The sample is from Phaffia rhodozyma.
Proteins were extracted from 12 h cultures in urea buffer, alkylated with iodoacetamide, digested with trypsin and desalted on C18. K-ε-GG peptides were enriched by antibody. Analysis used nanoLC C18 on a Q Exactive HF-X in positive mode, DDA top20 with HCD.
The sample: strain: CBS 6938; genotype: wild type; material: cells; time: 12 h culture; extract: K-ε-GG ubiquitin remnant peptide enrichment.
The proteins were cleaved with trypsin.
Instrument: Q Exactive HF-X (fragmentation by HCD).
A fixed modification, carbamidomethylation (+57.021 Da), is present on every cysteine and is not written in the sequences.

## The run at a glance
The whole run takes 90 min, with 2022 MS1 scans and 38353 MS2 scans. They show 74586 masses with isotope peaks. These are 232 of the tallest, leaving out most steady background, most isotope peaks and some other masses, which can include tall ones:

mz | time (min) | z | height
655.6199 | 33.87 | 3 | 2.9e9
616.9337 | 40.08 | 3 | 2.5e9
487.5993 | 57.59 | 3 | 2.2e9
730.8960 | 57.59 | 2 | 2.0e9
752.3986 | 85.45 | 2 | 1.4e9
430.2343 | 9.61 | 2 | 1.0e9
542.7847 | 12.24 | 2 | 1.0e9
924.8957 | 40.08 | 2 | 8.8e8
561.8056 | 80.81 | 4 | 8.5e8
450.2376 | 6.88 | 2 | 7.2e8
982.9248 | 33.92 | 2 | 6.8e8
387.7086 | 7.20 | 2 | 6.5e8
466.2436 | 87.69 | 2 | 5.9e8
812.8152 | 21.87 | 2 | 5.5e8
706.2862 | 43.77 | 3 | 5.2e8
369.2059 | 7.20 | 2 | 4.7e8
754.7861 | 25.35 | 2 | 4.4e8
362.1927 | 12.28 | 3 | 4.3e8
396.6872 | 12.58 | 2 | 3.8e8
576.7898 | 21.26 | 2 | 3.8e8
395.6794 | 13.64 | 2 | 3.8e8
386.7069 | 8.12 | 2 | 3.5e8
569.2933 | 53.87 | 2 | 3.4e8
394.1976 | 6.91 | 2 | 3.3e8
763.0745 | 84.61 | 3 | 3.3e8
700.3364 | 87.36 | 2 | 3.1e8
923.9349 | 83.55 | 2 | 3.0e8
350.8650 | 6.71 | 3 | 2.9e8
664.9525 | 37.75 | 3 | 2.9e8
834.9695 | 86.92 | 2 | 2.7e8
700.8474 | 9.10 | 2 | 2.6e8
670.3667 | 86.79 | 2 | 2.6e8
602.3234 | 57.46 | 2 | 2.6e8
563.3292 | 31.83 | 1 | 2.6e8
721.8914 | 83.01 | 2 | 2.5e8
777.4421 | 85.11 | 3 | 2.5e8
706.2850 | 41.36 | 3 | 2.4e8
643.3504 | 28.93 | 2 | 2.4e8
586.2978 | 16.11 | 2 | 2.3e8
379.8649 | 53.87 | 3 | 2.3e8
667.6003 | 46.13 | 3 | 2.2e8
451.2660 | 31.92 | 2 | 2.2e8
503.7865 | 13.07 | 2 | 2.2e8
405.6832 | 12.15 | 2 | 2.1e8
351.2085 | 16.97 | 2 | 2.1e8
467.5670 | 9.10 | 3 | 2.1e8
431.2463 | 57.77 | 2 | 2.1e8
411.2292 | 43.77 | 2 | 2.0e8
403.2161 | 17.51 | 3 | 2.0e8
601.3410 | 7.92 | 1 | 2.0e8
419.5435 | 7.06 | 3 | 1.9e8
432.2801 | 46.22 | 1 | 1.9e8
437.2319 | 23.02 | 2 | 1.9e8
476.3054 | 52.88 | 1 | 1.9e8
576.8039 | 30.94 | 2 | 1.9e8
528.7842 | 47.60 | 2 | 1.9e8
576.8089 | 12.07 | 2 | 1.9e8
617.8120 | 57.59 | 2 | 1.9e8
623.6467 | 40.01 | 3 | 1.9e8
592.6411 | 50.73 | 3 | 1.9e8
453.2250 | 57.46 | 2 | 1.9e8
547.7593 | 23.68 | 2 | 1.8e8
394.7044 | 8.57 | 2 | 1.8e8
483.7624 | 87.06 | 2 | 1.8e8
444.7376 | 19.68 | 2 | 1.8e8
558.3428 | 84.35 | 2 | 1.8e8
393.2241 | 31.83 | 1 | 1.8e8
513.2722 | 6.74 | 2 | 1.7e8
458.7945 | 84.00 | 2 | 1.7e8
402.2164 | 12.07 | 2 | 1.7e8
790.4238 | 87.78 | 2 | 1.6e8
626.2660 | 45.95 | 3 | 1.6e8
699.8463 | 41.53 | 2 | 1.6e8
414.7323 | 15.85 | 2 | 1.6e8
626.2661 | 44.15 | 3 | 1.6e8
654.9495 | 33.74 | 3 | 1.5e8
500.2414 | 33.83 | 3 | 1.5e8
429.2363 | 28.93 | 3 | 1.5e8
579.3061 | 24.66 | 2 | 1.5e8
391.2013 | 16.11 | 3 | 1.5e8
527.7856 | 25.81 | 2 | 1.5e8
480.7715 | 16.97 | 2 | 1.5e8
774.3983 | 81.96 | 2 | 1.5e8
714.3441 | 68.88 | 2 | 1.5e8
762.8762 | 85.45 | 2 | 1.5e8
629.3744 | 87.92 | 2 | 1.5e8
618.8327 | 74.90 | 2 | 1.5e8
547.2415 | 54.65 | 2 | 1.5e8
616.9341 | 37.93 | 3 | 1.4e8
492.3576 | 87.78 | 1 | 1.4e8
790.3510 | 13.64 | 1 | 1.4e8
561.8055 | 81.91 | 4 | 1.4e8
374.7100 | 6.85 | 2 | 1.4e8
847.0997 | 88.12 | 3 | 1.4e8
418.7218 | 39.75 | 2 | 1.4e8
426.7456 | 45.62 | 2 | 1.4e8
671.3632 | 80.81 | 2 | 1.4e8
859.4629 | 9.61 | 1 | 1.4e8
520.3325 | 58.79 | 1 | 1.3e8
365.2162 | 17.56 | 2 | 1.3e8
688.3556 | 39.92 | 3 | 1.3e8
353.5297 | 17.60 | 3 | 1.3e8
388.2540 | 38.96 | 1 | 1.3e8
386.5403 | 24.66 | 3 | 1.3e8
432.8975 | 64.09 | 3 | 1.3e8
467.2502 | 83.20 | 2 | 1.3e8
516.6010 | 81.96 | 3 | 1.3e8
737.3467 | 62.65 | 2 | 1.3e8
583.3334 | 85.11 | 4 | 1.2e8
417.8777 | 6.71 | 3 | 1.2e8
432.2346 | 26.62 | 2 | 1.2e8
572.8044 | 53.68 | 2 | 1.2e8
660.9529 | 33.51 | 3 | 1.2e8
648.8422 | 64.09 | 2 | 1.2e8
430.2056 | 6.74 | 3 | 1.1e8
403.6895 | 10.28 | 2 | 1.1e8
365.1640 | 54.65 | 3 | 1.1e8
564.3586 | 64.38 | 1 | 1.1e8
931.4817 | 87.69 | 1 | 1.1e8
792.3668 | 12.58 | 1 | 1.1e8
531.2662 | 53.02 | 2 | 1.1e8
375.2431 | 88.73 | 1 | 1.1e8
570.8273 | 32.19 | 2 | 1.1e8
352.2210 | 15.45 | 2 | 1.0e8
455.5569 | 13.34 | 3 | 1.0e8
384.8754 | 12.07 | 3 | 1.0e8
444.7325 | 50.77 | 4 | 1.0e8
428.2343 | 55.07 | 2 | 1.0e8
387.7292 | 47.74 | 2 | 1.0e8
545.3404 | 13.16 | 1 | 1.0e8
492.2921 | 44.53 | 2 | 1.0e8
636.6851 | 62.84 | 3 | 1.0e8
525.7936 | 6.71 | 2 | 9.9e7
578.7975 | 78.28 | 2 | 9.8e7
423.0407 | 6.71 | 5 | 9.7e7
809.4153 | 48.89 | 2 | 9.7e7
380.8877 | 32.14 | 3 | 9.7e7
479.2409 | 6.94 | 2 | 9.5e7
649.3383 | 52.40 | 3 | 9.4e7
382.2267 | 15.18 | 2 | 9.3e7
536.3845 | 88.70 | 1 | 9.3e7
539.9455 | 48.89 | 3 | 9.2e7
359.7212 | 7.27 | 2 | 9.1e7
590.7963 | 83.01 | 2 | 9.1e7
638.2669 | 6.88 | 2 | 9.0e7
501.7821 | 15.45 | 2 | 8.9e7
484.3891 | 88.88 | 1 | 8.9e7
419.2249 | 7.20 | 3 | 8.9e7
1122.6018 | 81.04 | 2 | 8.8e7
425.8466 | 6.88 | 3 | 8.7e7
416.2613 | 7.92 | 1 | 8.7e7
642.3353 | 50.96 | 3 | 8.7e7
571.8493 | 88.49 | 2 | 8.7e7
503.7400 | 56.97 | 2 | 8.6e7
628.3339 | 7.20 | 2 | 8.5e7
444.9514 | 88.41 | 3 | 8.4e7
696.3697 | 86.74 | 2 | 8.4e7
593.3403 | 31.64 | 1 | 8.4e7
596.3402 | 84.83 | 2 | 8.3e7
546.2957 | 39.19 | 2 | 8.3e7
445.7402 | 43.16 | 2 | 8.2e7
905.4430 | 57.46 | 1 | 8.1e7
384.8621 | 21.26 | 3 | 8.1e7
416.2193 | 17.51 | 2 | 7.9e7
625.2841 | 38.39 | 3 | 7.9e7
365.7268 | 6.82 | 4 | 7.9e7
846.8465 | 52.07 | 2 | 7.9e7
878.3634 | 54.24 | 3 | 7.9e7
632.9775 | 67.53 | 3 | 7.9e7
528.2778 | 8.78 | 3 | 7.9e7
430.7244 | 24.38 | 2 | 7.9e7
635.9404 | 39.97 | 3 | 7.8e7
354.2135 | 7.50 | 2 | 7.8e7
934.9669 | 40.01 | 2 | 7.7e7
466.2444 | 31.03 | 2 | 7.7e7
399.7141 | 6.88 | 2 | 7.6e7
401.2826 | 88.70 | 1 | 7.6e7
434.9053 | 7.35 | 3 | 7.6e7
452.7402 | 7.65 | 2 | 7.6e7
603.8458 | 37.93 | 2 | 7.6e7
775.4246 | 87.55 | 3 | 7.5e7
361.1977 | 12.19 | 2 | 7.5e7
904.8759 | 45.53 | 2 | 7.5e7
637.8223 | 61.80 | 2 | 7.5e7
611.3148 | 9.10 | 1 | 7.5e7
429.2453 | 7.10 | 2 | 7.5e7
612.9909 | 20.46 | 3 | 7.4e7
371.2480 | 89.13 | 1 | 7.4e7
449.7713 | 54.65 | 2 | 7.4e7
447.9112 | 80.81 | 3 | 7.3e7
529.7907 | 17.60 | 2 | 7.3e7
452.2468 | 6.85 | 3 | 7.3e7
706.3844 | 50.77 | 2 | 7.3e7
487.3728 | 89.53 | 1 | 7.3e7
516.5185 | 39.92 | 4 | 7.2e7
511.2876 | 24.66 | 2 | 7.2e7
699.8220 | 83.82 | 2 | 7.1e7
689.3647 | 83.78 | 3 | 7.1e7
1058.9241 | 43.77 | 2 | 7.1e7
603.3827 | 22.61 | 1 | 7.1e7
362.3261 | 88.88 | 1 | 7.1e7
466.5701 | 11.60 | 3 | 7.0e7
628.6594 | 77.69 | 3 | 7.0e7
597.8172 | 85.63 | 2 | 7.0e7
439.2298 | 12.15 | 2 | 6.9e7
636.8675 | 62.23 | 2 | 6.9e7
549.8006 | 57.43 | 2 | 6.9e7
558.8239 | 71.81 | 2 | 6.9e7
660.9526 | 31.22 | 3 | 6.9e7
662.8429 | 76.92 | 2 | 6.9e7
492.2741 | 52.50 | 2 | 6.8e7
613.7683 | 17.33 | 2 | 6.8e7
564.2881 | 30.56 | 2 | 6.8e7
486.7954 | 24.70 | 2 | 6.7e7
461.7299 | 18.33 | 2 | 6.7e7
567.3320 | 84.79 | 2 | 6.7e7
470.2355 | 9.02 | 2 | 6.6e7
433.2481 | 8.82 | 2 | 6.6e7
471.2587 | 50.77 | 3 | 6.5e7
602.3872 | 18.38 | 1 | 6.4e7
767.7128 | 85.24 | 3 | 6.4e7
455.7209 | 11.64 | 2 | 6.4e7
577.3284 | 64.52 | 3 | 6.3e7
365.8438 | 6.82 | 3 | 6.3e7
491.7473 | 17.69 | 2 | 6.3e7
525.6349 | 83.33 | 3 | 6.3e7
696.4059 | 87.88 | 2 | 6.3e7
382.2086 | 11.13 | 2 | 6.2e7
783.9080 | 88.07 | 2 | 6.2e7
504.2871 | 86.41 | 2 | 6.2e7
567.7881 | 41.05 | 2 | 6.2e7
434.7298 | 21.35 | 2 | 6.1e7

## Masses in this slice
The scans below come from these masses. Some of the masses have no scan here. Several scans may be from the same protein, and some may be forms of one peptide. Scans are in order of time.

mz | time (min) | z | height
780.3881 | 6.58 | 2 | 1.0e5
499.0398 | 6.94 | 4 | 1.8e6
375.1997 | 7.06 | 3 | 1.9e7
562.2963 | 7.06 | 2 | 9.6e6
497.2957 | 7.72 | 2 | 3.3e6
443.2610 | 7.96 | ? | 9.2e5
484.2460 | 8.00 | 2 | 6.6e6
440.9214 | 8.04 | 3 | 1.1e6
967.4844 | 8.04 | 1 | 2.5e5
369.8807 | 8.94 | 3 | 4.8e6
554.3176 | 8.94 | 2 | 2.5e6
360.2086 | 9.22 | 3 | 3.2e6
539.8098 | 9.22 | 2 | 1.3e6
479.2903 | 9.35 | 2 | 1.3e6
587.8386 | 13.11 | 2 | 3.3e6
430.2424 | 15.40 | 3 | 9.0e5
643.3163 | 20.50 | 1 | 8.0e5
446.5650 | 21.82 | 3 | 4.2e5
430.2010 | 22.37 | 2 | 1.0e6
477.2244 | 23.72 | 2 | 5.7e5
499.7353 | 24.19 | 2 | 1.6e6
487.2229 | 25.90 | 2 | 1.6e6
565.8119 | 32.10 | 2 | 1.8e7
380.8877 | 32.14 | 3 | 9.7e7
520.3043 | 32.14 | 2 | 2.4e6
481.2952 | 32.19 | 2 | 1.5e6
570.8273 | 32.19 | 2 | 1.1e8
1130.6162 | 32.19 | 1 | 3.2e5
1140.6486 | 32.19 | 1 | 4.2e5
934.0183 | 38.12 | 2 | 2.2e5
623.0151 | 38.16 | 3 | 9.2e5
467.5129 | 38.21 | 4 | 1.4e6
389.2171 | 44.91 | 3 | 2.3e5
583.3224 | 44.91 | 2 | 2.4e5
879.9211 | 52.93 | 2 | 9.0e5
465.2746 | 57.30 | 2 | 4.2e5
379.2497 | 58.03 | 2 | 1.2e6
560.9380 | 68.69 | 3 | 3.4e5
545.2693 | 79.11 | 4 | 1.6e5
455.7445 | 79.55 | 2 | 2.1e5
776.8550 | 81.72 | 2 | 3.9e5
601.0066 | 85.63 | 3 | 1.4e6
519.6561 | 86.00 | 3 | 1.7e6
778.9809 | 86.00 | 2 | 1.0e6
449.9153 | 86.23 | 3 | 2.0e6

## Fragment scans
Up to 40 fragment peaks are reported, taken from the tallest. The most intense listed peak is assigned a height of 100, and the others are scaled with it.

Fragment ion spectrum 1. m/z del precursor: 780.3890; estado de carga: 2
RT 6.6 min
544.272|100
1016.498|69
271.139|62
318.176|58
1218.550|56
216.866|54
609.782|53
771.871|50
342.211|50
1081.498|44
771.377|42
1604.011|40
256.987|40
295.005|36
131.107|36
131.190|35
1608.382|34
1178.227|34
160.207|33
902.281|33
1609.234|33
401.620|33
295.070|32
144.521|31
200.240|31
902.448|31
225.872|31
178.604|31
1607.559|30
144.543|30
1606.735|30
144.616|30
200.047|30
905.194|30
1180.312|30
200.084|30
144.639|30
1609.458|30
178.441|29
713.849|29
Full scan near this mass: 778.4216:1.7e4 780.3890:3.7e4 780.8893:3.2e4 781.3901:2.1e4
Interpretation: VK(gg)HTHNANPEGNK (0.70) or other (0.30)
Annotation: y3 +GNK at 318.176 | y5 +PE at 544.272 | y10 at 1081.498 | y11 +H at 1218.550 | y11²⁺ at 609.782 | b2 +VK(gg) at 342.211 | b7 at 902.448 | b8 +N at 1016.498 | prec-H2O²⁺ at 771.377 | prec-NH3²⁺ at 771.871

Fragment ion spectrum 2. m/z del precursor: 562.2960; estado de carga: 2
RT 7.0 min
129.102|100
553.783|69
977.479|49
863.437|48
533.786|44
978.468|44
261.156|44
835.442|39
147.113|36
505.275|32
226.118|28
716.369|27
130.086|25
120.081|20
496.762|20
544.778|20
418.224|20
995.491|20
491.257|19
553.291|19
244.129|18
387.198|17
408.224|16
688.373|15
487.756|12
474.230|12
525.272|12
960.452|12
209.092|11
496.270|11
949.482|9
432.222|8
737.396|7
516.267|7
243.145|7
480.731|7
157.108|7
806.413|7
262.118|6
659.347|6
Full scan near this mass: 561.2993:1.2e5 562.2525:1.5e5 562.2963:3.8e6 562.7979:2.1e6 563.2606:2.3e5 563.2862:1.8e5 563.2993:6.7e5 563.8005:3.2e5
Interpretation: RTESK(gg)FNK (0.99)
Annotation: y1 +K at 147.113 | y2 +N at 261.156 | y3 +F at 408.224 | y5 +SK(gg) at 737.396 | b3 +RTE at 387.198 | b4 +S at 474.230 | b5 +K(gg) at 716.369 | b6 +F at 863.437 | b6²⁺ at 432.222 | b7 +N at 977.479 | y1-H2O at 129.102 | y1-NH3 at 130.086 | y2-H2O at 243.145 | y2-NH3 at 244.129 | b7-NH3 at 960.452 | b7-NH3²⁺ at 480.731 | a5 at 688.373 | a6 at 835.442 | a7 at 949.482 | prec-H2O²⁺ at 553.291 | prec-NH3²⁺ at 553.783 | internal FN at 262.118 | Imm-F at 120.081

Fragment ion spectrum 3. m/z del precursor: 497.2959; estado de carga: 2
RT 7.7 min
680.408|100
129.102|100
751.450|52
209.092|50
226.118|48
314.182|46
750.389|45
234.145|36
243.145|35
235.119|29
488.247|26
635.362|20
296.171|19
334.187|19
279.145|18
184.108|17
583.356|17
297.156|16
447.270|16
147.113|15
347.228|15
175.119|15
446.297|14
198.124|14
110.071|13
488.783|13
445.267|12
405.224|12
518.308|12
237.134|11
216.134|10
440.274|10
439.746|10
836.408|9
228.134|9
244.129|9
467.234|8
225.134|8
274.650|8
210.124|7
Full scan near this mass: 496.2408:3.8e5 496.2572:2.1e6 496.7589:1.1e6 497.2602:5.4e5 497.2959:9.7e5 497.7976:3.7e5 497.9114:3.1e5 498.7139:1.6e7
Interpretation: NKAPHVISK (0.99)
Annotation: y1 +K at 147.113 | y2 +S at 234.145 | y3 +I at 347.228 | y4 +V at 446.297 | y5 +H at 583.356 | y6 +P at 680.408 | y7 +A at 751.450 | y8²⁺ +K at 440.274 | b2 +NK at 243.145 | b3 +A at 314.182 | b5²⁺ +PH at 274.650 | y1-H2O at 129.102 | y2-H2O at 216.134 | b2-H2O at 225.134 | b2-NH3 at 226.118 | b3-H2O at 296.171 | b3-NH3 at 297.156 | prec-NH3²⁺ at 488.783 | internal PH at 235.119 | internal HV at 237.134 | internal PHV at 334.187 | internal APHV at 405.224 | internal PHVI at 447.270 | Imm-H at 110.071

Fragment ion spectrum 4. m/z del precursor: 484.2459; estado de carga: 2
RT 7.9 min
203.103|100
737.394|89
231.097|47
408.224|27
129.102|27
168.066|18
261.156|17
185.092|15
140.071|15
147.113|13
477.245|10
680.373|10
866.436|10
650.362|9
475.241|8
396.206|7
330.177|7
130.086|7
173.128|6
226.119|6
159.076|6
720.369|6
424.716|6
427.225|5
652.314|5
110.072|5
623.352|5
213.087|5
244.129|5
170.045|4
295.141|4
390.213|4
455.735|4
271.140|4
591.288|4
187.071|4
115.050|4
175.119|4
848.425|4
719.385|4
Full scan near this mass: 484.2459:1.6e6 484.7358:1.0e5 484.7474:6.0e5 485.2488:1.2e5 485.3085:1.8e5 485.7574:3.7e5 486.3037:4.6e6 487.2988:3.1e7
Relative to scan 2, this peptide measures about 156.10 Da lighter. Shared peaks include that scan's y1, y2, y3 and y5. Shifted by that mass: scan 2's b3 to 231.097 (b2 here).
Interpretation: TESK(gg)FNK (0.99)
Annotation: y1 +K at 147.113 | y2 +N at 261.156 | y3 +F at 408.224 | y4 +K(gg) at 650.362 | y5 +S at 737.394 | y6 +E at 866.436 | b2 +TE at 231.097 | y1-H2O at 129.102 | y1-NH3 at 130.086 | y2-NH3 at 244.129 | y3-H2O at 390.213 | y5-H2O at 719.385 | y5-NH3 at 720.369 | y6-H2O at 848.425 | y6-H2O²⁺ at 424.716 | b2-H2O at 213.087 | a2 at 203.103 | prec-H2O²⁺ at 475.241 | internal SK(gg) at 330.177 | internal SK(gg)F at 477.245 | internal SK(gg)FN at 591.288

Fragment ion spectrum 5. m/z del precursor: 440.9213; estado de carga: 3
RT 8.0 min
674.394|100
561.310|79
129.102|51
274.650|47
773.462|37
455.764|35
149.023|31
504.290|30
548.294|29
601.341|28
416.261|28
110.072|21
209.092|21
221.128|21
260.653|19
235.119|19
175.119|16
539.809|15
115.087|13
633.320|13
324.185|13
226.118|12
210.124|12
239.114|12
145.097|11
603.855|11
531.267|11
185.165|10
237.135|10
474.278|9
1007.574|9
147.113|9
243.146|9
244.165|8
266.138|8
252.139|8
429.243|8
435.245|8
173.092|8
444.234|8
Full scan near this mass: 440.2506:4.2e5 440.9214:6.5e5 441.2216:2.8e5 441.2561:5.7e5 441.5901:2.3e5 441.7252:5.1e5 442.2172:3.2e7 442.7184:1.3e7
Against scan 3, the neutral mass is about 327.16 Da heavier. The peaks in common include that scan's b2 and b5²⁺. Moved by the same mass: that scan's y1 to 474.278 (y3 here), y2 to 561.310 (y4 here), y3 to 674.394 (y5 here), y4 to 773.462 (y6 here), y6 to 1007.574 (y8 here).
Interpretation: NKAPHVISK(gg)GR (0.99)
Annotation: y1 +R at 175.119 | y3 +K(gg)G at 474.278 | y4 +S at 561.310 | y5 +I at 674.394 | y6 +V at 773.462 | y7²⁺ +H at 455.764 | y8 +P at 1007.574 | y8²⁺ at 504.290 | y9²⁺ +A at 539.809 | y10²⁺ +K at 603.855 | b2 +NK at 243.146 | b5 +APH at 548.294 | b5²⁺ at 274.650 | b6²⁺ +V at 324.185 | b2-NH3 at 226.118 | b5-NH3 at 531.267 | b5-NH3²⁺ at 266.138 | prec-NH3³⁺ at 435.245 | internal PH at 235.119 | internal HV at 237.135 | Imm-H at 110.072

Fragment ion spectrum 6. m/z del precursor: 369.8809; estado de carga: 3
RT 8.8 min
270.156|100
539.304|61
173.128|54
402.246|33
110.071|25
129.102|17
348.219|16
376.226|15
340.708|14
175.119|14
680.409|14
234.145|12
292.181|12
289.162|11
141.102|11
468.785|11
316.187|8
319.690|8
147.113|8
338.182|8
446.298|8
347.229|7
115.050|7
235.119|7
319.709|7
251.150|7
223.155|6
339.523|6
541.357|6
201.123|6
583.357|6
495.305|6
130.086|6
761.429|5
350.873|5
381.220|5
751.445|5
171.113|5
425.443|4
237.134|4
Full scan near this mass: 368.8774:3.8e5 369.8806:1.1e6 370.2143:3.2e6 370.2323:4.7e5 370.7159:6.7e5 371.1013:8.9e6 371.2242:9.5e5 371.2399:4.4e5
Compared with scan 3, the neutral mass is about 114.04 Da heavier. Shared peaks include that scan's y1, y2, y3, y4, y5, y6 and y7.
Interpretation: NK(gg)APHVISK (0.99)
Annotation: y1 +K at 147.113 | y2 +S at 234.145 | y3 +I at 347.229 | y4 +V at 446.298 | y5 +H at 583.357 | y5²⁺ at 292.181 | y6 +P at 680.409 | y6²⁺ at 340.708 | y7 +A at 751.445 | y7²⁺ at 376.226 | y1-H2O at 129.102 | y1-NH3 at 130.086 | Imm-H at 110.071

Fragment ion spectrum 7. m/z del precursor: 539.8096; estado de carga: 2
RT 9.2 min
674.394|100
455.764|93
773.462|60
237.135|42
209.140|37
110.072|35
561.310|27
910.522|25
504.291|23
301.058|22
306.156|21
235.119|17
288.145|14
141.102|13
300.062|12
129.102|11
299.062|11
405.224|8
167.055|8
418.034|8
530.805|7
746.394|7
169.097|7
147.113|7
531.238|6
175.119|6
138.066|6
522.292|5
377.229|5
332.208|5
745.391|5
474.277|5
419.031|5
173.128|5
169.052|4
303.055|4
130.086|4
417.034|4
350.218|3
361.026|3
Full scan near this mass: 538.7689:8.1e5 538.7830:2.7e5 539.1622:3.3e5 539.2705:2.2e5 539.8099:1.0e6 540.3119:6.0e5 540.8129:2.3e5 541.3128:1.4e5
Compared with scan 5, this peptide measures about 242.14 Da lighter. Recurring here: that scan's y1, y3, y4, y5, y6, y7²⁺ and y8²⁺. Shifted by that mass: scan 5's b5 to 306.156 (b3 here).
Interpretation: APHVISK(gg)GR (0.99)
Annotation: y1 +R at 175.119 | y3 +K(gg)G at 474.277 | y4 +S at 561.310 | y5 +I at 674.394 | y6 +V at 773.462 | y7 +H at 910.522 | y7²⁺ at 455.764 | y8²⁺ +P at 504.291 | b2 +AP at 169.097 | b3 +H at 306.156 | b4 +V at 405.224 | b3-H2O at 288.145 | a2 at 141.102 | a4 at 377.229 | prec-H2O²⁺ at 530.805 | internal HV-CO at 209.140 | internal PH at 235.119 | internal HV at 237.135 | internal HVI at 350.218 | Imm-H at 110.072

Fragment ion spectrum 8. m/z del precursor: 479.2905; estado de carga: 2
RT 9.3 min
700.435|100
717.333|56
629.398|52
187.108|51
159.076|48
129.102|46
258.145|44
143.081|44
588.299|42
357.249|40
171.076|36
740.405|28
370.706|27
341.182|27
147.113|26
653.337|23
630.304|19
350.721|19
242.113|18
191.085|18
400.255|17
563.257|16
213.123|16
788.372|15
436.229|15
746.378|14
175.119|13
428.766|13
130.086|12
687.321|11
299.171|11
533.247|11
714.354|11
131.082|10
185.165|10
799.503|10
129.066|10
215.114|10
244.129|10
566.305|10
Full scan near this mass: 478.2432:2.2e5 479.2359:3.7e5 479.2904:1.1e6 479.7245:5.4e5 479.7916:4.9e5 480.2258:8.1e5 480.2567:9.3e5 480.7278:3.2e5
Interpretation: TGVAGSKPIK (0.99)
Annotation: y1 +K at 147.113 | y3 +PI at 357.249 | y6 +GSK at 629.398 | y7 +A at 700.435 | y7²⁺ at 350.721 | y8 +V at 799.503 | y8²⁺ at 400.255 | y9²⁺ +G at 428.766 | b2 +TG at 159.076 | b3 +V at 258.145 | y1-H2O at 129.102 | y1-NH3 at 130.086 | b8-NH3²⁺ at 341.182 | a2 at 131.082 | internal AG at 129.066

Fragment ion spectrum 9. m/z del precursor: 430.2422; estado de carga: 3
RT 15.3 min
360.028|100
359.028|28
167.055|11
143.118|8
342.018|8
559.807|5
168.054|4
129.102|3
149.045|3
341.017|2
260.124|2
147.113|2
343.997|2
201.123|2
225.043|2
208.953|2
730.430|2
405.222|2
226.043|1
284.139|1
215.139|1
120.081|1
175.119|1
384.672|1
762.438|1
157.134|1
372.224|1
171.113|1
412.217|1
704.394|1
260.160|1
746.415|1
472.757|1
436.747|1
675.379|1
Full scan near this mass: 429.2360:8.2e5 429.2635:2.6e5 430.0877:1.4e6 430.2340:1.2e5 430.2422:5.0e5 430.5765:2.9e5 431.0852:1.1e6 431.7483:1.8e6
Interpretation: GIDIQHK(gg)HVK (0.45) or other (0.55)
Annotation: y1 +K at 147.113 | y5 at 762.438 | y8²⁺ +DIQ at 559.807 | b2 +GI at 171.113 | y1-H2O at 129.102 | a2 at 143.118

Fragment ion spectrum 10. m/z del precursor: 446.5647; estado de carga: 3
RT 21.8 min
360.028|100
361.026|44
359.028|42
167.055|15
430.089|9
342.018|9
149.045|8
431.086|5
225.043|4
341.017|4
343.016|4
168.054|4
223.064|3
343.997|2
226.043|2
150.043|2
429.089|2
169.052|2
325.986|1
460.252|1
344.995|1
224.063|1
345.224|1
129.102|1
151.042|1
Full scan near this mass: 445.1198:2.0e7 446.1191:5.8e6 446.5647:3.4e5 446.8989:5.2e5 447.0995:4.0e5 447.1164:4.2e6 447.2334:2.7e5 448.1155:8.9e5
Interpretation: TTRPYTSADVAR (0.60) or other (0.40)
Annotation: y3 +VAR at 345.224 | y4 +D at 460.252

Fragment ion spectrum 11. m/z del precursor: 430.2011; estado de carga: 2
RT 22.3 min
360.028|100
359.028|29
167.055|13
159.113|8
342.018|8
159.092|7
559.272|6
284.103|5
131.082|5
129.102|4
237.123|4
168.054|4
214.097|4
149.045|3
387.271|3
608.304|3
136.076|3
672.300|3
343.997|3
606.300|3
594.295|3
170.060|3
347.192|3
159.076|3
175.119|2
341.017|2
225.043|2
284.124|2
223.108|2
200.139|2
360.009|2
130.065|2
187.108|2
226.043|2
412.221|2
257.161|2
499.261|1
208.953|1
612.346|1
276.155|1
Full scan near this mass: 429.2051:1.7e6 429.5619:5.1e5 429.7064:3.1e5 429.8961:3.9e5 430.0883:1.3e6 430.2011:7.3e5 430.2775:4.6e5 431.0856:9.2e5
Interpretation: WNPDAKE (0.50) or other (0.50)
Annotation: y2 +KE at 276.155 | y3 +A at 347.192 | y5 +PD at 559.272 | b2-NH3 at 284.103 | Imm-W at 159.092

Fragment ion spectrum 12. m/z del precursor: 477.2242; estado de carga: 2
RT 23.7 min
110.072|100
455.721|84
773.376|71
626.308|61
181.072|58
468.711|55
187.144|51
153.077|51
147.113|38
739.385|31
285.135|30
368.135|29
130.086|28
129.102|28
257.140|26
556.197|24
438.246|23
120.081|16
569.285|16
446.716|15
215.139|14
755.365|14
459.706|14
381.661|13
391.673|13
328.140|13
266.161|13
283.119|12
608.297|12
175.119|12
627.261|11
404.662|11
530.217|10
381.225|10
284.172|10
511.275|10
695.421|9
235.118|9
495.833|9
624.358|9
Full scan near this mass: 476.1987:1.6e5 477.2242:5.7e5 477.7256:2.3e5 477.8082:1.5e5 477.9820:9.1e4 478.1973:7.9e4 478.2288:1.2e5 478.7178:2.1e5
Interpretation: (carb)-HFGMGPHK (0.90)
Annotation: y1 +K at 147.113 | y2 +H at 284.172 | y3 +P at 381.225 | y4 +G at 438.246 | y5 +M at 569.285 | y6 +G at 626.308 | y7 +F at 773.376 | b1 +(carb)-H at 181.072 | b2 +F at 328.140 | y1-H2O at 129.102 | y1-NH3 at 130.086 | y2-H2O at 266.161 | a1 at 153.077 | prec-NH3²⁺ at 468.711 | internal PH at 235.118 | Imm-H at 110.072 | Imm-F at 120.081

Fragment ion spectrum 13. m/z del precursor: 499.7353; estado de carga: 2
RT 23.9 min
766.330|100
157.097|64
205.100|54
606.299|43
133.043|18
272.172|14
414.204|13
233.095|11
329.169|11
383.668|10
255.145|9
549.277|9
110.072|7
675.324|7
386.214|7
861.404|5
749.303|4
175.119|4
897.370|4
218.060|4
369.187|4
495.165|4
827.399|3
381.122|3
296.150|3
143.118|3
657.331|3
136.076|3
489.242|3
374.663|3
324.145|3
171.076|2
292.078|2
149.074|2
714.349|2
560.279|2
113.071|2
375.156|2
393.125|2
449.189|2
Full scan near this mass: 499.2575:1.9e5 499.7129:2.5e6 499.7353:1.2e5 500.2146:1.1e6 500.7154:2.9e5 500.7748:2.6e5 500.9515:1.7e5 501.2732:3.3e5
Interpretation: HWGCVSPR (0.90)
Annotation: y1 +R at 175.119 | y2 +P at 272.172 | y6 at 675.324 | y7 +W at 861.404 | b2 +HW at 324.145 | y2-NH3 at 255.145 | a2 at 296.150 | Imm-H at 110.072 | Imm-C(cam) at 133.043
Probably co-isolated: TMCGYNPR, charge 2, m/z 499.71; its peaks: b2 at 233.095 | y3 at 386.214 | b3 at 393.125 | y4 at 549.277 | y5 at 606.299 | y6 at 766.330 | y7 at 897.370

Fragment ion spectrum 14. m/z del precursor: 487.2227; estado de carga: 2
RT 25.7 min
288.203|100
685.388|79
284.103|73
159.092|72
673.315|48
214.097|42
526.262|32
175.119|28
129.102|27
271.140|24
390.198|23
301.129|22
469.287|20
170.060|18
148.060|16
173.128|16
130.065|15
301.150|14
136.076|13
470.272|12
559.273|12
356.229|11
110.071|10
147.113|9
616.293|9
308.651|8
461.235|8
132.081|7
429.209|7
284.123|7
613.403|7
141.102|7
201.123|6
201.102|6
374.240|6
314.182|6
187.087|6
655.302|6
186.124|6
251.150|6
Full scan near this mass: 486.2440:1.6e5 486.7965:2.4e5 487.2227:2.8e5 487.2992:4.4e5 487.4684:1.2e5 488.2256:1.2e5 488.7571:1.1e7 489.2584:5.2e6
Interpretation: WNPDAK(gg)E (0.99)
Annotation: y1 +E at 148.060 | y2 +K(gg) at 390.198 | y3 +A at 461.235 | y5 +PD at 673.315 | b2 +WN at 301.129 | y5-H2O at 655.302 | b2-NH3 at 284.103 | internal PDA at 284.123 | internal DAK(gg) at 429.209 | internal PDAK(gg) at 526.262 | Imm-W at 159.092

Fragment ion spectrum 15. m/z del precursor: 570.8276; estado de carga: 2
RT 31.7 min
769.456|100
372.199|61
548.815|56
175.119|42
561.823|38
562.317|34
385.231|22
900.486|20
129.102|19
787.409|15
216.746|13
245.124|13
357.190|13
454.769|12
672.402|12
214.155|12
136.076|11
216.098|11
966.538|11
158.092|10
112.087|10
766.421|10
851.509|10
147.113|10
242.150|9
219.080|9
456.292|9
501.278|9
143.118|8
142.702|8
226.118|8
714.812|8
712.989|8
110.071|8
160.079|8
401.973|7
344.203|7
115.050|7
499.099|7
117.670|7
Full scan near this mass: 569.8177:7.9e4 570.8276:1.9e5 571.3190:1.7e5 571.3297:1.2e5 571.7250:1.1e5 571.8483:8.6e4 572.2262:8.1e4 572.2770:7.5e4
Interpretation: TNRPPLSISR (0.99)
Annotation: y1 +R at 175.119 | y6 at 672.402 | y7 +P at 769.456 | y7²⁺ at 385.231 | b2 +TN at 216.098 | b3 +R at 372.199 | b7 at 766.421 | b9 +IS at 966.538 | y1-NH3 at 158.092 | y2-NH3 at 245.124 | y8-NH3²⁺ at 454.769 | a3 at 344.203 | prec-H2O²⁺ at 561.823 | prec-NH3²⁺ at 562.317 | Imm-R-NH3 at 112.087

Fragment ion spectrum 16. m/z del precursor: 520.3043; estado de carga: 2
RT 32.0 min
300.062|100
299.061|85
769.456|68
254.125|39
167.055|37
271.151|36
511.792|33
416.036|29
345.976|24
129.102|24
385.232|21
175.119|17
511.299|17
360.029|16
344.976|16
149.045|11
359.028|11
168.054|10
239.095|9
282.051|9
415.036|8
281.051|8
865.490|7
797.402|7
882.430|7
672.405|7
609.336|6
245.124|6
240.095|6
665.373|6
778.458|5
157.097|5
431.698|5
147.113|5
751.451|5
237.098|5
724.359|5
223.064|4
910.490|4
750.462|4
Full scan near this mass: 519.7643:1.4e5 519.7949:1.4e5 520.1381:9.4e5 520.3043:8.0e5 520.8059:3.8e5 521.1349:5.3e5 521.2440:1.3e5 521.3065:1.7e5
Compared with scan 15, the neutral mass is about 101.05 Da lighter. The peaks in common include scan 15's y1, y6, y7 and y7²⁺. Shifted by that mass: scan 15's b3 to 271.151 (b2 here), b7 to 665.373 (b6 here), b9 to 865.490 (b8 here).
Interpretation: NRPPLSISR (0.99)
Annotation: y1 +R at 175.119 | y6 at 672.405 | y7 +P at 769.456 | y7²⁺ at 385.232 | b2 +NR at 271.151 | b6 at 665.373 | b7 +I at 778.458 | b8 +S at 865.490 | y2-NH3 at 245.124 | y7-H2O at 751.451 | b2-NH3 at 254.125 | a7 at 750.462 | prec-H2O²⁺ at 511.299 | prec-NH3²⁺ at 511.792

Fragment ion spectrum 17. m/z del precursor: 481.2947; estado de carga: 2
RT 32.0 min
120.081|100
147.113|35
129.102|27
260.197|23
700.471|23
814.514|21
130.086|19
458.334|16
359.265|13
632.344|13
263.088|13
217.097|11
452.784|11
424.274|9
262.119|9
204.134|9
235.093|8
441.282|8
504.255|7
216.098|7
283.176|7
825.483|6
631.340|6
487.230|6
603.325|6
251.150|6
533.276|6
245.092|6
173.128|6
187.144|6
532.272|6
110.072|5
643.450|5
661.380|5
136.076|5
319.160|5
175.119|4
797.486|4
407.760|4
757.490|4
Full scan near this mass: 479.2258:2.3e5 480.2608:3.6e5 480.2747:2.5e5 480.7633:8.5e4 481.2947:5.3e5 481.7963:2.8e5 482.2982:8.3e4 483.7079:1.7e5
Interpretation: FNK(gg)VVLK (0.99)
Annotation: y1 +K at 147.113 | y2 +L at 260.197 | y3 +V at 359.265 | y4 +V at 458.334 | y5 +K(gg) at 700.471 | y6 +N at 814.514 | y6²⁺ at 407.760 | b2 +FN at 262.119 | b3 +K(gg) at 504.255 | b4 +V at 603.325 | y1-H2O at 129.102 | y1-NH3 at 130.086 | y6-NH3 at 797.486 | b2-NH3 at 245.092 | b3-NH3 at 487.230 | internal K(gg)VV at 441.282 | Imm-F at 120.081
Probably co-isolated: GGTLVNVDGK, charge 2, m/z 480.26; its peaks: y2 at 204.134 | b3 at 216.098 | y3 at 319.160 | y5 at 532.272 | y6 at 631.340

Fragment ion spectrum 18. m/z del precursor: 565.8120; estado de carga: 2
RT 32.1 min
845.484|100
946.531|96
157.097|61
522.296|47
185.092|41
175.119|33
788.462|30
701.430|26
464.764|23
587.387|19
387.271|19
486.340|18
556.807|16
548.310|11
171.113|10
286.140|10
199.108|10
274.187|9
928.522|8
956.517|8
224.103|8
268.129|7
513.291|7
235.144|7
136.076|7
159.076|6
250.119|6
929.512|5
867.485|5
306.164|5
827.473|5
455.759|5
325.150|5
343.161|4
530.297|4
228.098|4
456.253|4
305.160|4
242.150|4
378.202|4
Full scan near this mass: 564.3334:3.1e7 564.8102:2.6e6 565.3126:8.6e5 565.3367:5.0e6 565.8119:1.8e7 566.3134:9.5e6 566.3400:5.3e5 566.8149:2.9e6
Interpretation: SPTGSNTVLVR (0.99)
Annotation: y1 +R at 175.119 | y2 +V at 274.187 | y3 +L at 387.271 | y4 +V at 486.340 | y5 +T at 587.387 | y6 +N at 701.430 | y7 +S at 788.462 | y8 +G at 845.484 | y9 +T at 946.531 | y10²⁺ +P at 522.296 | b2 +SP at 185.092 | b3 +T at 286.140 | b4 +G at 343.161 | y8-H2O at 827.473 | y9-H2O at 928.522 | y9-NH3 at 929.512 | y9-H2O²⁺ at 464.764 | y10-H2O²⁺ at 513.291 | b3-H2O at 268.129 | b4-H2O at 325.150 | a2 at 157.097 | prec-H2O²⁺ at 556.807 | internal TG at 159.076 | internal PT-CO at 171.113 | internal PT at 199.108

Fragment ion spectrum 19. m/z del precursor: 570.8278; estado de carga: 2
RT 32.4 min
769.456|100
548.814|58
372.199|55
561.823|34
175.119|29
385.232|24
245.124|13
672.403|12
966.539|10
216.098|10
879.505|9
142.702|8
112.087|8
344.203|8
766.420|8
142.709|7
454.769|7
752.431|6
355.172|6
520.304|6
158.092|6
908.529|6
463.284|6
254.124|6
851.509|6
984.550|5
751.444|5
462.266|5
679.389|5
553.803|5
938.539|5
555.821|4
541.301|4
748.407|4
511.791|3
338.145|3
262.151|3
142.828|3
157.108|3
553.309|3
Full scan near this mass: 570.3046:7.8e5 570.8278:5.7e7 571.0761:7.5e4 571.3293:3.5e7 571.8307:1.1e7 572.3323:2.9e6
The same precursor as scan 15. Recurring here: scan 15's b2, b3, b7, b9, y1, y6, y7 and y7²⁺.
Interpretation: TNRPPLSISR (0.99)
Annotation: y1 +R at 175.119 | y2 +S at 262.151 | y4 +SI at 462.266 | y6 +PL at 672.403 | y7 +P at 769.456 | y7²⁺ at 385.232 | y8²⁺ +R at 463.284 | y9²⁺ +N at 520.304 | b2 +TN at 216.098 | b3 +R at 372.199 | b6 +PPL at 679.389 | b7 +S at 766.420 | b8 +I at 879.505 | b9 +S at 966.539 | y1-H2O at 157.108 | y1-NH3 at 158.092 | y2-NH3 at 245.124 | y7-H2O at 751.444 | y7-NH3 at 752.431 | y8-NH3 at 908.529 | y8-NH3²⁺ at 454.769 | y9-NH3²⁺ at 511.791 | b3-NH3 at 355.172 | b7-H2O at 748.407 | a3 at 344.203 | a8 at 851.509 | a9 at 938.539 | prec-H2O²⁺ at 561.823 | Imm-R-NH3 at 112.087

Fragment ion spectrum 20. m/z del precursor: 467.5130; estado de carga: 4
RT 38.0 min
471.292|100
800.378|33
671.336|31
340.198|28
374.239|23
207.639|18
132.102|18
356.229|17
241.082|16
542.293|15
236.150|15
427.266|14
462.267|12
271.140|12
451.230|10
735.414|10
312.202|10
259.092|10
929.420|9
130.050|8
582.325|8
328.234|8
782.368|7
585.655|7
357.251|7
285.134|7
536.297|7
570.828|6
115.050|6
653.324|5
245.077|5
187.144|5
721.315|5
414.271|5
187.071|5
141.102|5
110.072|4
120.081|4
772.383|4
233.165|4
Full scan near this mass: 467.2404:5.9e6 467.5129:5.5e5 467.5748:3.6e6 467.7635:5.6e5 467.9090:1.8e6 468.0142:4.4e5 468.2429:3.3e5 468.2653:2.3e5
Interpretation: LFHSK(gg)TNRPPLSISR (0.90)
Annotation: y4 at 462.267 | y10²⁺ at 570.828 | y12²⁺ +SK(gg) at 735.414 | y13³⁺ +H at 536.297 | a2 at 233.165 | Imm-H at 110.072 | Imm-F at 120.081

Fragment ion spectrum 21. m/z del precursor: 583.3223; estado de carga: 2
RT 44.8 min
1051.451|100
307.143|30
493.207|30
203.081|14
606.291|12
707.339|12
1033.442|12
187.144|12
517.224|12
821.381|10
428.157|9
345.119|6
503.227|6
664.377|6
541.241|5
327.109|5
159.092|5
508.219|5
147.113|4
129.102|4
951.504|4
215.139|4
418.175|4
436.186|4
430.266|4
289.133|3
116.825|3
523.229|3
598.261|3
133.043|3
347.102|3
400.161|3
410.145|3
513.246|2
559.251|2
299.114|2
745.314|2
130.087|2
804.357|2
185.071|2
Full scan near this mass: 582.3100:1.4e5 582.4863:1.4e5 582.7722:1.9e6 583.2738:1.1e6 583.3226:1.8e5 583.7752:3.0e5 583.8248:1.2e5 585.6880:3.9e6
Interpretation: TLWTPHPVSK (0.90)
Annotation: y1 +K at 147.113 | y4 +PVS at 430.266 | y6 +PH at 664.377 | y8 +WT at 951.504 | b2 +TL at 215.139 | y1-H2O at 129.102 | y1-NH3 at 130.087 | a2 at 187.144 | Imm-W at 159.092

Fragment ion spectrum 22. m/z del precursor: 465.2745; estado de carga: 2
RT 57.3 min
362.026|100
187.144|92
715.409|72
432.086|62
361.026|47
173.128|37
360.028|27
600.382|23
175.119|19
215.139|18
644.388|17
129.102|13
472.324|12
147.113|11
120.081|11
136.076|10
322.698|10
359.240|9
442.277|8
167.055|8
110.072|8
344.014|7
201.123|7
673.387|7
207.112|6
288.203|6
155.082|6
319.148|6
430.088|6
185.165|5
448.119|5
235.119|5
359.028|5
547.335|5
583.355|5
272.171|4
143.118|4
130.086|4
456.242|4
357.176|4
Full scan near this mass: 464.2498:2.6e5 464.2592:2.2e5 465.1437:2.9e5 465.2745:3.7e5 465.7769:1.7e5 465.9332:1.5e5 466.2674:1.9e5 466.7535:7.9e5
Interpretation: TLDQLALR (0.99)
Annotation: y1 +R at 175.119 | y2 +L at 288.203 | y3 +A at 359.240 | y4 +L at 472.324 | y5 +Q at 600.382 | y6 +D at 715.409 | b2 +TL at 215.139 | y5-NH3 at 583.355 | a2 at 187.144 | internal LDQ at 357.176

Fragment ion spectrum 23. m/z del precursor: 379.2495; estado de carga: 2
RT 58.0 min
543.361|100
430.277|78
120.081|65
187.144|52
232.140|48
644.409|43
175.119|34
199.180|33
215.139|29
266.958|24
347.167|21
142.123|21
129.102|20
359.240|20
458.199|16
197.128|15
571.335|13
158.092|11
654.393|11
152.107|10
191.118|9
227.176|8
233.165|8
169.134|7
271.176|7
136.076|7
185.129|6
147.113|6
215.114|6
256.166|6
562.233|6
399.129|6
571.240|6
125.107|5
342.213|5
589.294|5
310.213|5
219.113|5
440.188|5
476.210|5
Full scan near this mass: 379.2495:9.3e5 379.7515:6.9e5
Interpretation: LTIAALR (0.95)
Annotation: y1 +R at 175.119 | y3 +AL at 359.240 | y4 +A at 430.277 | y5 +I at 543.361 | y6 +T at 644.409 | b2 +LT at 215.139 | y1-NH3 at 158.092 | y2-NH3 at 271.176 | y3-NH3 at 342.213 | b2-H2O at 197.128 | b3-H2O at 310.213 | a2 at 187.144 | internal IA at 185.129 | internal IAA at 256.166

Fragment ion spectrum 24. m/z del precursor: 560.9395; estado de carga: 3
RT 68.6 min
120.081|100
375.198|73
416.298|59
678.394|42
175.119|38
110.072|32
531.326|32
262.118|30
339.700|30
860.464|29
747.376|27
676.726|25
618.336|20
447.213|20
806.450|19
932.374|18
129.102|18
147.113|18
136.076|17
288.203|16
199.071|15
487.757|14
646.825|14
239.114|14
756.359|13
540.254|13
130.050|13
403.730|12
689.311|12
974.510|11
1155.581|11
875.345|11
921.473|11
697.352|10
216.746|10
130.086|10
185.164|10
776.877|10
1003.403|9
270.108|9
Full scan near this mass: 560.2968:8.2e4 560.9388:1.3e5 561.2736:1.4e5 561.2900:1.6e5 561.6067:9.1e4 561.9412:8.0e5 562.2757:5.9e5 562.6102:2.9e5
Interpretation: (ac)-SSATHSFDGAFDLRK (0.99)
Annotation: y1 +K at 147.113 | y3 +LR at 416.298 | y4 +D at 531.326 | y5 +F at 678.394 | y5²⁺ at 339.700 | y7 +GA at 806.450 | y7²⁺ at 403.730 | y8 +D at 921.473 | y10 +SF at 1155.581 | y11²⁺ +H at 646.825 | y12²⁺ +T at 697.352 | b1 +(ac)-S at 130.050 | b8 at 875.345 | b9 +G at 932.374 | b10 +A at 1003.403 | y1-H2O at 129.102 | y1-NH3 at 130.086 | b2-H2O at 199.071 | b3-H2O at 270.108 | internal TH at 239.114 | Imm-H at 110.072 | Imm-F at 120.081

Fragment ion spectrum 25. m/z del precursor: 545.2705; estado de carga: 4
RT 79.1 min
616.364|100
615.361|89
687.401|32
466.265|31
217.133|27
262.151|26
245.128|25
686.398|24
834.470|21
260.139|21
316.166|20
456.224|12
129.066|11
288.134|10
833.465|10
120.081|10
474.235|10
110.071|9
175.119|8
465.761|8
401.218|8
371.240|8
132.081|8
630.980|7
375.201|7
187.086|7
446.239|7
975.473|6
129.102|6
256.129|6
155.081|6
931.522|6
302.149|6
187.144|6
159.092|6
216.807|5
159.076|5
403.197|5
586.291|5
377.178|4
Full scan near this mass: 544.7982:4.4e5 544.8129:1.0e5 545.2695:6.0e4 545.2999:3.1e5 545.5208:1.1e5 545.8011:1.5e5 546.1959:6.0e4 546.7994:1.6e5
Interpretation: TWADVSHLVGHGPTETLDSR (0.90)
Annotation: y1 +R at 175.119 | y2 +S at 262.151 | y3 +D at 377.178 | y9 at 975.473 | y18³⁺ at 630.980 | b2 +TW at 288.134 | a2 at 260.139 | Imm-H at 110.071 | Imm-W at 159.092
Probably co-isolated: TGPFAPFPVR, charge 2, m/z 544.80; its peaks: b2 at 159.076 | b3 at 256.129 | y3 at 371.240 | b4 at 403.197 | b5 at 474.235 | y5 at 615.361 | y6 at 686.398 | y7 at 833.465

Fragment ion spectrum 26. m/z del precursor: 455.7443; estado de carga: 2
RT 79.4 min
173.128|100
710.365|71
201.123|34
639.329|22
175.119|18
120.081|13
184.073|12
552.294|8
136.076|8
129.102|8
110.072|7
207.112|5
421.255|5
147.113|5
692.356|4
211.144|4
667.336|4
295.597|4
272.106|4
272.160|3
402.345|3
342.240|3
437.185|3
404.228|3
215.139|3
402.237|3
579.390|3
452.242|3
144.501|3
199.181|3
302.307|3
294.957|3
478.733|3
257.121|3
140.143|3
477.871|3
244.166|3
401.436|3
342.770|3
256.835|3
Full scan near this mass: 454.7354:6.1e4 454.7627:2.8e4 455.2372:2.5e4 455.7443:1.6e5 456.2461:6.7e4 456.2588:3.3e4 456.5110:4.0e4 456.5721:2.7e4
Interpretation: SLASMFVR (0.98)
Annotation: y1 +R at 175.119 | y3 +FV at 421.255 | y4 +M at 552.294 | y5 +S at 639.329 | y6 +A at 710.365 | b2 +SL at 201.123 | b3 +A at 272.160 | y3-NH3 at 404.228 | y6-H2O at 692.356 | a2 at 173.128 | a3 at 244.166 | internal ASMF at 437.185 | Imm-F at 120.081

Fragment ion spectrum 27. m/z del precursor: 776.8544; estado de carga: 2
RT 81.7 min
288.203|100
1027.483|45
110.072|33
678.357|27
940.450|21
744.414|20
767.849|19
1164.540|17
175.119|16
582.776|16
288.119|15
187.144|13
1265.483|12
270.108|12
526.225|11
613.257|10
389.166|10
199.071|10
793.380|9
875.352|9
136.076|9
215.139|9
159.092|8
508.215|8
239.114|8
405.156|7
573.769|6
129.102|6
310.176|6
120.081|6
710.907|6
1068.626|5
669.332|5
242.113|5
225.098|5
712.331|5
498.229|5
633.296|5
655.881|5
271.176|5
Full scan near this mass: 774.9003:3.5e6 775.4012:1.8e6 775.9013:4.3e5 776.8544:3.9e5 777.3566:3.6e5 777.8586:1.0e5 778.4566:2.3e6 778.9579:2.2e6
Against scan 24, the neutral mass is about 128.10 Da lighter. The peaks in common include scan 24's b8. Shifted by that mass, divided by the ion's charge: scan 24's y3 to 288.203 (y2 here), y7 to 678.357 (y6 here), y8 to 793.380 (y7 here), y10 to 1027.483 (y9 here), y11²⁺ to 582.776 (y10²⁺ here).
Interpretation: (ac)-SSATHSFDGAFDLR (0.99)
Annotation: y1 +R at 175.119 | y2 +L at 288.203 | y6 at 678.357 | y7 +D at 793.380 | y8 +F at 940.450 | y9 +S at 1027.483 | y10 +H at 1164.540 | y10²⁺ at 582.776 | y11²⁺ +T at 633.296 | y13²⁺ +SA at 712.331 | b3 +(ac)-SSA at 288.119 | b4 +T at 389.166 | b5 +H at 526.225 | b6 +S at 613.257 | b8 +FD at 875.352 | y2-NH3 at 271.176 | y10-H2O²⁺ at 573.769 | b2-H2O at 199.071 | b3-H2O at 270.108 | b5-H2O at 508.215 | a5 at 498.229 | prec-H2O²⁺ at 767.849 | internal HS at 225.098 | internal TH at 239.114 | Imm-H at 110.072 | Imm-F at 120.081

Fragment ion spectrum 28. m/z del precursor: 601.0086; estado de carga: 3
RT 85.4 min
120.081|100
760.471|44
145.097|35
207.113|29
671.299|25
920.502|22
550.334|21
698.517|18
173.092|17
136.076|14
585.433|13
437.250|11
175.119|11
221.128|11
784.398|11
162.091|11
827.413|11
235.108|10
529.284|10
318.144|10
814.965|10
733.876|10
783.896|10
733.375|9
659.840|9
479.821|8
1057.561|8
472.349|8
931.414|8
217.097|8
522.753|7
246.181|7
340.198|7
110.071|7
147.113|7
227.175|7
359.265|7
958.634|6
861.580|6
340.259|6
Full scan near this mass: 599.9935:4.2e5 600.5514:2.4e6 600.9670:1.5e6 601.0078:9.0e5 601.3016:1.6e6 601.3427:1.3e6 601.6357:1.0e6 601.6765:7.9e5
Interpretation: TAPK(gg)SEDPYLLLLVK (0.99)
Annotation: y1 +K at 147.113 | y2 +V at 246.181 | y3 +L at 359.265 | y4 +L at 472.349 | y5 +L at 585.433 | y6 +L at 698.517 | y7 +Y at 861.580 | y8 +P at 958.634 | y8²⁺ at 479.821 | y13²⁺ at 814.965 | b2 +TA at 173.092 | a2 at 145.097 | internal LLL at 340.259 | internal PK(gg)SED at 671.299 | Imm-Y at 136.076
Probably co-isolated: FSTFFNHCPILYVR, charge 3, m/z 600.97; its peaks: y1 at 175.119 | b2 at 235.108 | y3 at 437.250 | y4 at 550.334 | y6 at 760.471 | y7 at 920.502 | y8 at 1057.561

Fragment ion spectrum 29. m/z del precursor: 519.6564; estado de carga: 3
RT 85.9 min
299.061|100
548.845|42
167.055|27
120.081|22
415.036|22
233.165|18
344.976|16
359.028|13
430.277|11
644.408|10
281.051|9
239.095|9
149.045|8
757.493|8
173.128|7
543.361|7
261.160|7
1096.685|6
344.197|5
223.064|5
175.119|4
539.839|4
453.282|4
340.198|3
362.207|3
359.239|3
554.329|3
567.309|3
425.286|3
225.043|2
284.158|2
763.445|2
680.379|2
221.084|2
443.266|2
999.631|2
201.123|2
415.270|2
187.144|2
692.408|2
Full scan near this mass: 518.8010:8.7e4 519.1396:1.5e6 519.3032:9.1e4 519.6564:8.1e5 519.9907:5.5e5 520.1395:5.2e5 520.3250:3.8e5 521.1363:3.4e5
Against scan 23, this peptide measures about 799.46 Da heavier. Shared peaks include that scan's y1, y3, y4, y5 and y6.
Interpretation: FLTVPK(gg)LTIAALR (0.99)
Annotation: y1 +R at 175.119 | y3 +AL at 359.239 | y4 +A at 430.277 | y5 +I at 543.361 | y6 +T at 644.408 | y7 +L at 757.493 | y8 +K(gg) at 999.631 | y9 +P at 1096.685 | y9²⁺ at 548.845 | b2 +FL at 261.160 | b3 +T at 362.207 | y9-H2O²⁺ at 539.839 | b3-H2O at 344.197 | b4-H2O at 443.266 | a2 at 233.165 | internal PK(gg)L at 453.282 | internal PK(gg)LT at 554.329 | Imm-F at 120.081

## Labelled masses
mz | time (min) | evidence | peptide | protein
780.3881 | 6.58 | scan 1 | VK(gg)HTHNANPEGNK (uncertain) | 60s ribosomal protein l18 (A0A0F7SM17), if the peptide is right
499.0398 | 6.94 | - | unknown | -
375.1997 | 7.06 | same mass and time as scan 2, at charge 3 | RTESK(gg)FNK | 60s ribosomal protein l18 (A0A0F7SM17)
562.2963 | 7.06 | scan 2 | RTESK(gg)FNK | 60s ribosomal protein l18 (A0A0F7SM17)
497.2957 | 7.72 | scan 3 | NKAPHVISK | 60s ribosomal protein l18 (A0A0F7SM17)
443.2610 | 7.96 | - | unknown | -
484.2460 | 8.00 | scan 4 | TESK(gg)FNK | 60s ribosomal protein l18 (A0A0F7SM17)
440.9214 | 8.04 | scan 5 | NKAPHVISK(gg)GR | 60s ribosomal protein l18 (A0A0F7SM17)
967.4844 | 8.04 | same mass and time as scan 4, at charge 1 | TESK(gg)FNK | 60s ribosomal protein l18 (A0A0F7SM17)
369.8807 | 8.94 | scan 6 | NK(gg)APHVISK | 60s ribosomal protein l18 (A0A0F7SM17)
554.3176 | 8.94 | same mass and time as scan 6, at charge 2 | NK(gg)APHVISK | 60s ribosomal protein l18 (A0A0F7SM17)
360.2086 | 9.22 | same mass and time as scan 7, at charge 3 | APHVISK(gg)GR | 60s ribosomal protein l18 (A0A0F7SM17)
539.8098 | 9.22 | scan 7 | APHVISK(gg)GR | 60s ribosomal protein l18 (A0A0F7SM17)
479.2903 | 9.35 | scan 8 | TGVAGSKPIK | Sister chromatid cohesion complex Cohesin, subunit STAG/IRR1/SCC3 (A0A0F7SPY8)
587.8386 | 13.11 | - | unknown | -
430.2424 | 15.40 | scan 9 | GIDIQHK(gg)HVK (only a guess) | 60s ribosomal protein l18 (A0A0F7SM17), if the peptide is right
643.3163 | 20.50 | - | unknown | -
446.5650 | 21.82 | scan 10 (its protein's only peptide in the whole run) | TTRPYTSADVAR (uncertain) | Isocitrate lyase (A0A0F7SWG4), if the peptide is right (rests on one peptide)
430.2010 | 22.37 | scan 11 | WNPDAKE (uncertain) | Uncharacterized protein (A0A0F7SWZ2), if the peptide is right
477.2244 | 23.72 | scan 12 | (carb)-HFGMGPHK | 60s ribosomal protein l18 (A0A0F7SM17)
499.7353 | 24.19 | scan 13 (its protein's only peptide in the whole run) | HWGCVSPR | Zf-parp-domain-containing protein (A0A0F7SHR2) (rests on one peptide)
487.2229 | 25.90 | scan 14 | WNPDAK(gg)E | Uncharacterized protein (A0A0F7SWZ2)
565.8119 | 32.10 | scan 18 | SPTGSNTVLVR | 60s ribosomal protein l18 (A0A0F7SM17)
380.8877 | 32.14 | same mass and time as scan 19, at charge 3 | TNRPPLSISR | 60s ribosomal protein l18 (A0A0F7SM17)
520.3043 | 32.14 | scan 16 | NRPPLSISR | 60s ribosomal protein l18 (A0A0F7SM17)
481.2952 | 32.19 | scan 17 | FNK(gg)VVLK | 60s ribosomal protein l18 (A0A0F7SM17)
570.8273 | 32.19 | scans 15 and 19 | TNRPPLSISR | 60s ribosomal protein l18 (A0A0F7SM17)
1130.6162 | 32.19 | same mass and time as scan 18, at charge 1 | SPTGSNTVLVR | 60s ribosomal protein l18 (A0A0F7SM17)
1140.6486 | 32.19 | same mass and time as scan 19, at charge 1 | TNRPPLSISR | 60s ribosomal protein l18 (A0A0F7SM17)
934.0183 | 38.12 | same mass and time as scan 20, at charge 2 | LFHSK(gg)TNRPPLSISR | 60s ribosomal protein l18 (A0A0F7SM17)
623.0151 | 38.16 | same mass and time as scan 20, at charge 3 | LFHSK(gg)TNRPPLSISR | 60s ribosomal protein l18 (A0A0F7SM17)
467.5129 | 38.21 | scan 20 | LFHSK(gg)TNRPPLSISR | 60s ribosomal protein l18 (A0A0F7SM17)
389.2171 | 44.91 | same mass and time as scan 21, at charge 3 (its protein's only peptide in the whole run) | TLWTPHPVSK | WD40 repeat-containing protein (A0A0F7SV46) (rests on one peptide)
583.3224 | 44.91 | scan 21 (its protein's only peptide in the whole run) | TLWTPHPVSK | WD40 repeat-containing protein (A0A0F7SV46) (rests on one peptide)
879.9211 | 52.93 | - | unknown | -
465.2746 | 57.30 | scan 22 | TLDQLALR | 60s ribosomal protein l18 (A0A0F7SM17)
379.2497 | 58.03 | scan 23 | LTIAALR | 60s ribosomal protein l18 (A0A0F7SM17)
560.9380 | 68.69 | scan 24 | (ac)-SSATHSFDGAFDLRK | Uncharacterized protein (A0A0F7SWZ2)
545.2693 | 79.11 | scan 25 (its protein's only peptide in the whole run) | TWADVSHLVGHGPTETLDSR | Phosphoglycerate mutase (A0A0F7STF6) (rests on one peptide)
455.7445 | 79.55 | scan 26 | SLASMFVR | Sister chromatid cohesion complex Cohesin, subunit STAG/IRR1/SCC3 (A0A0F7SPY8)
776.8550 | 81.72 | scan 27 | (ac)-SSATHSFDGAFDLR | Uncharacterized protein (A0A0F7SWZ2)
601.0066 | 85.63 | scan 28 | TAPK(gg)SEDPYLLLLVK | 60s ribosomal protein l18 (A0A0F7SM17)
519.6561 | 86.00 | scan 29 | FLTVPK(gg)LTIAALR | 60s ribosomal protein l18 (A0A0F7SM17)
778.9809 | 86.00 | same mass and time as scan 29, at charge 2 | FLTVPK(gg)LTIAALR | 60s ribosomal protein l18 (A0A0F7SM17)
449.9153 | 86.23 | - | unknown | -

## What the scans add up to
- Scans 2, 3, 4, 5, 6, 7, 12, 15, 16, 17, 18, 19, 20, 22, 23, 28 and 29: 15 peptides of 60s ribosomal protein l18 (A0A0F7SM17, Phaffia rhodozyma). These scans cover residues 74-88, 96-107, 109-123, 151-163, 181-199 and 210-228 of its 244 residues. Scans 1 and 9 may belong here too.
- Scans 8 and 26: 2 peptides of Sister chromatid cohesion complex Cohesin, subunit STAG/IRR1/SCC3 (A0A0F7SPY8, Phaffia rhodozyma). These scans cover residues 40-49 and 596-603 of its 1460 residues.
- Scans 14, 24 and 27: 3 peptides of Uncharacterized protein (A0A0F7SWZ2, Phaffia rhodozyma). These scans cover residues 2-16 and 71-77 of its 77 residues. Scan 11 may belong here too.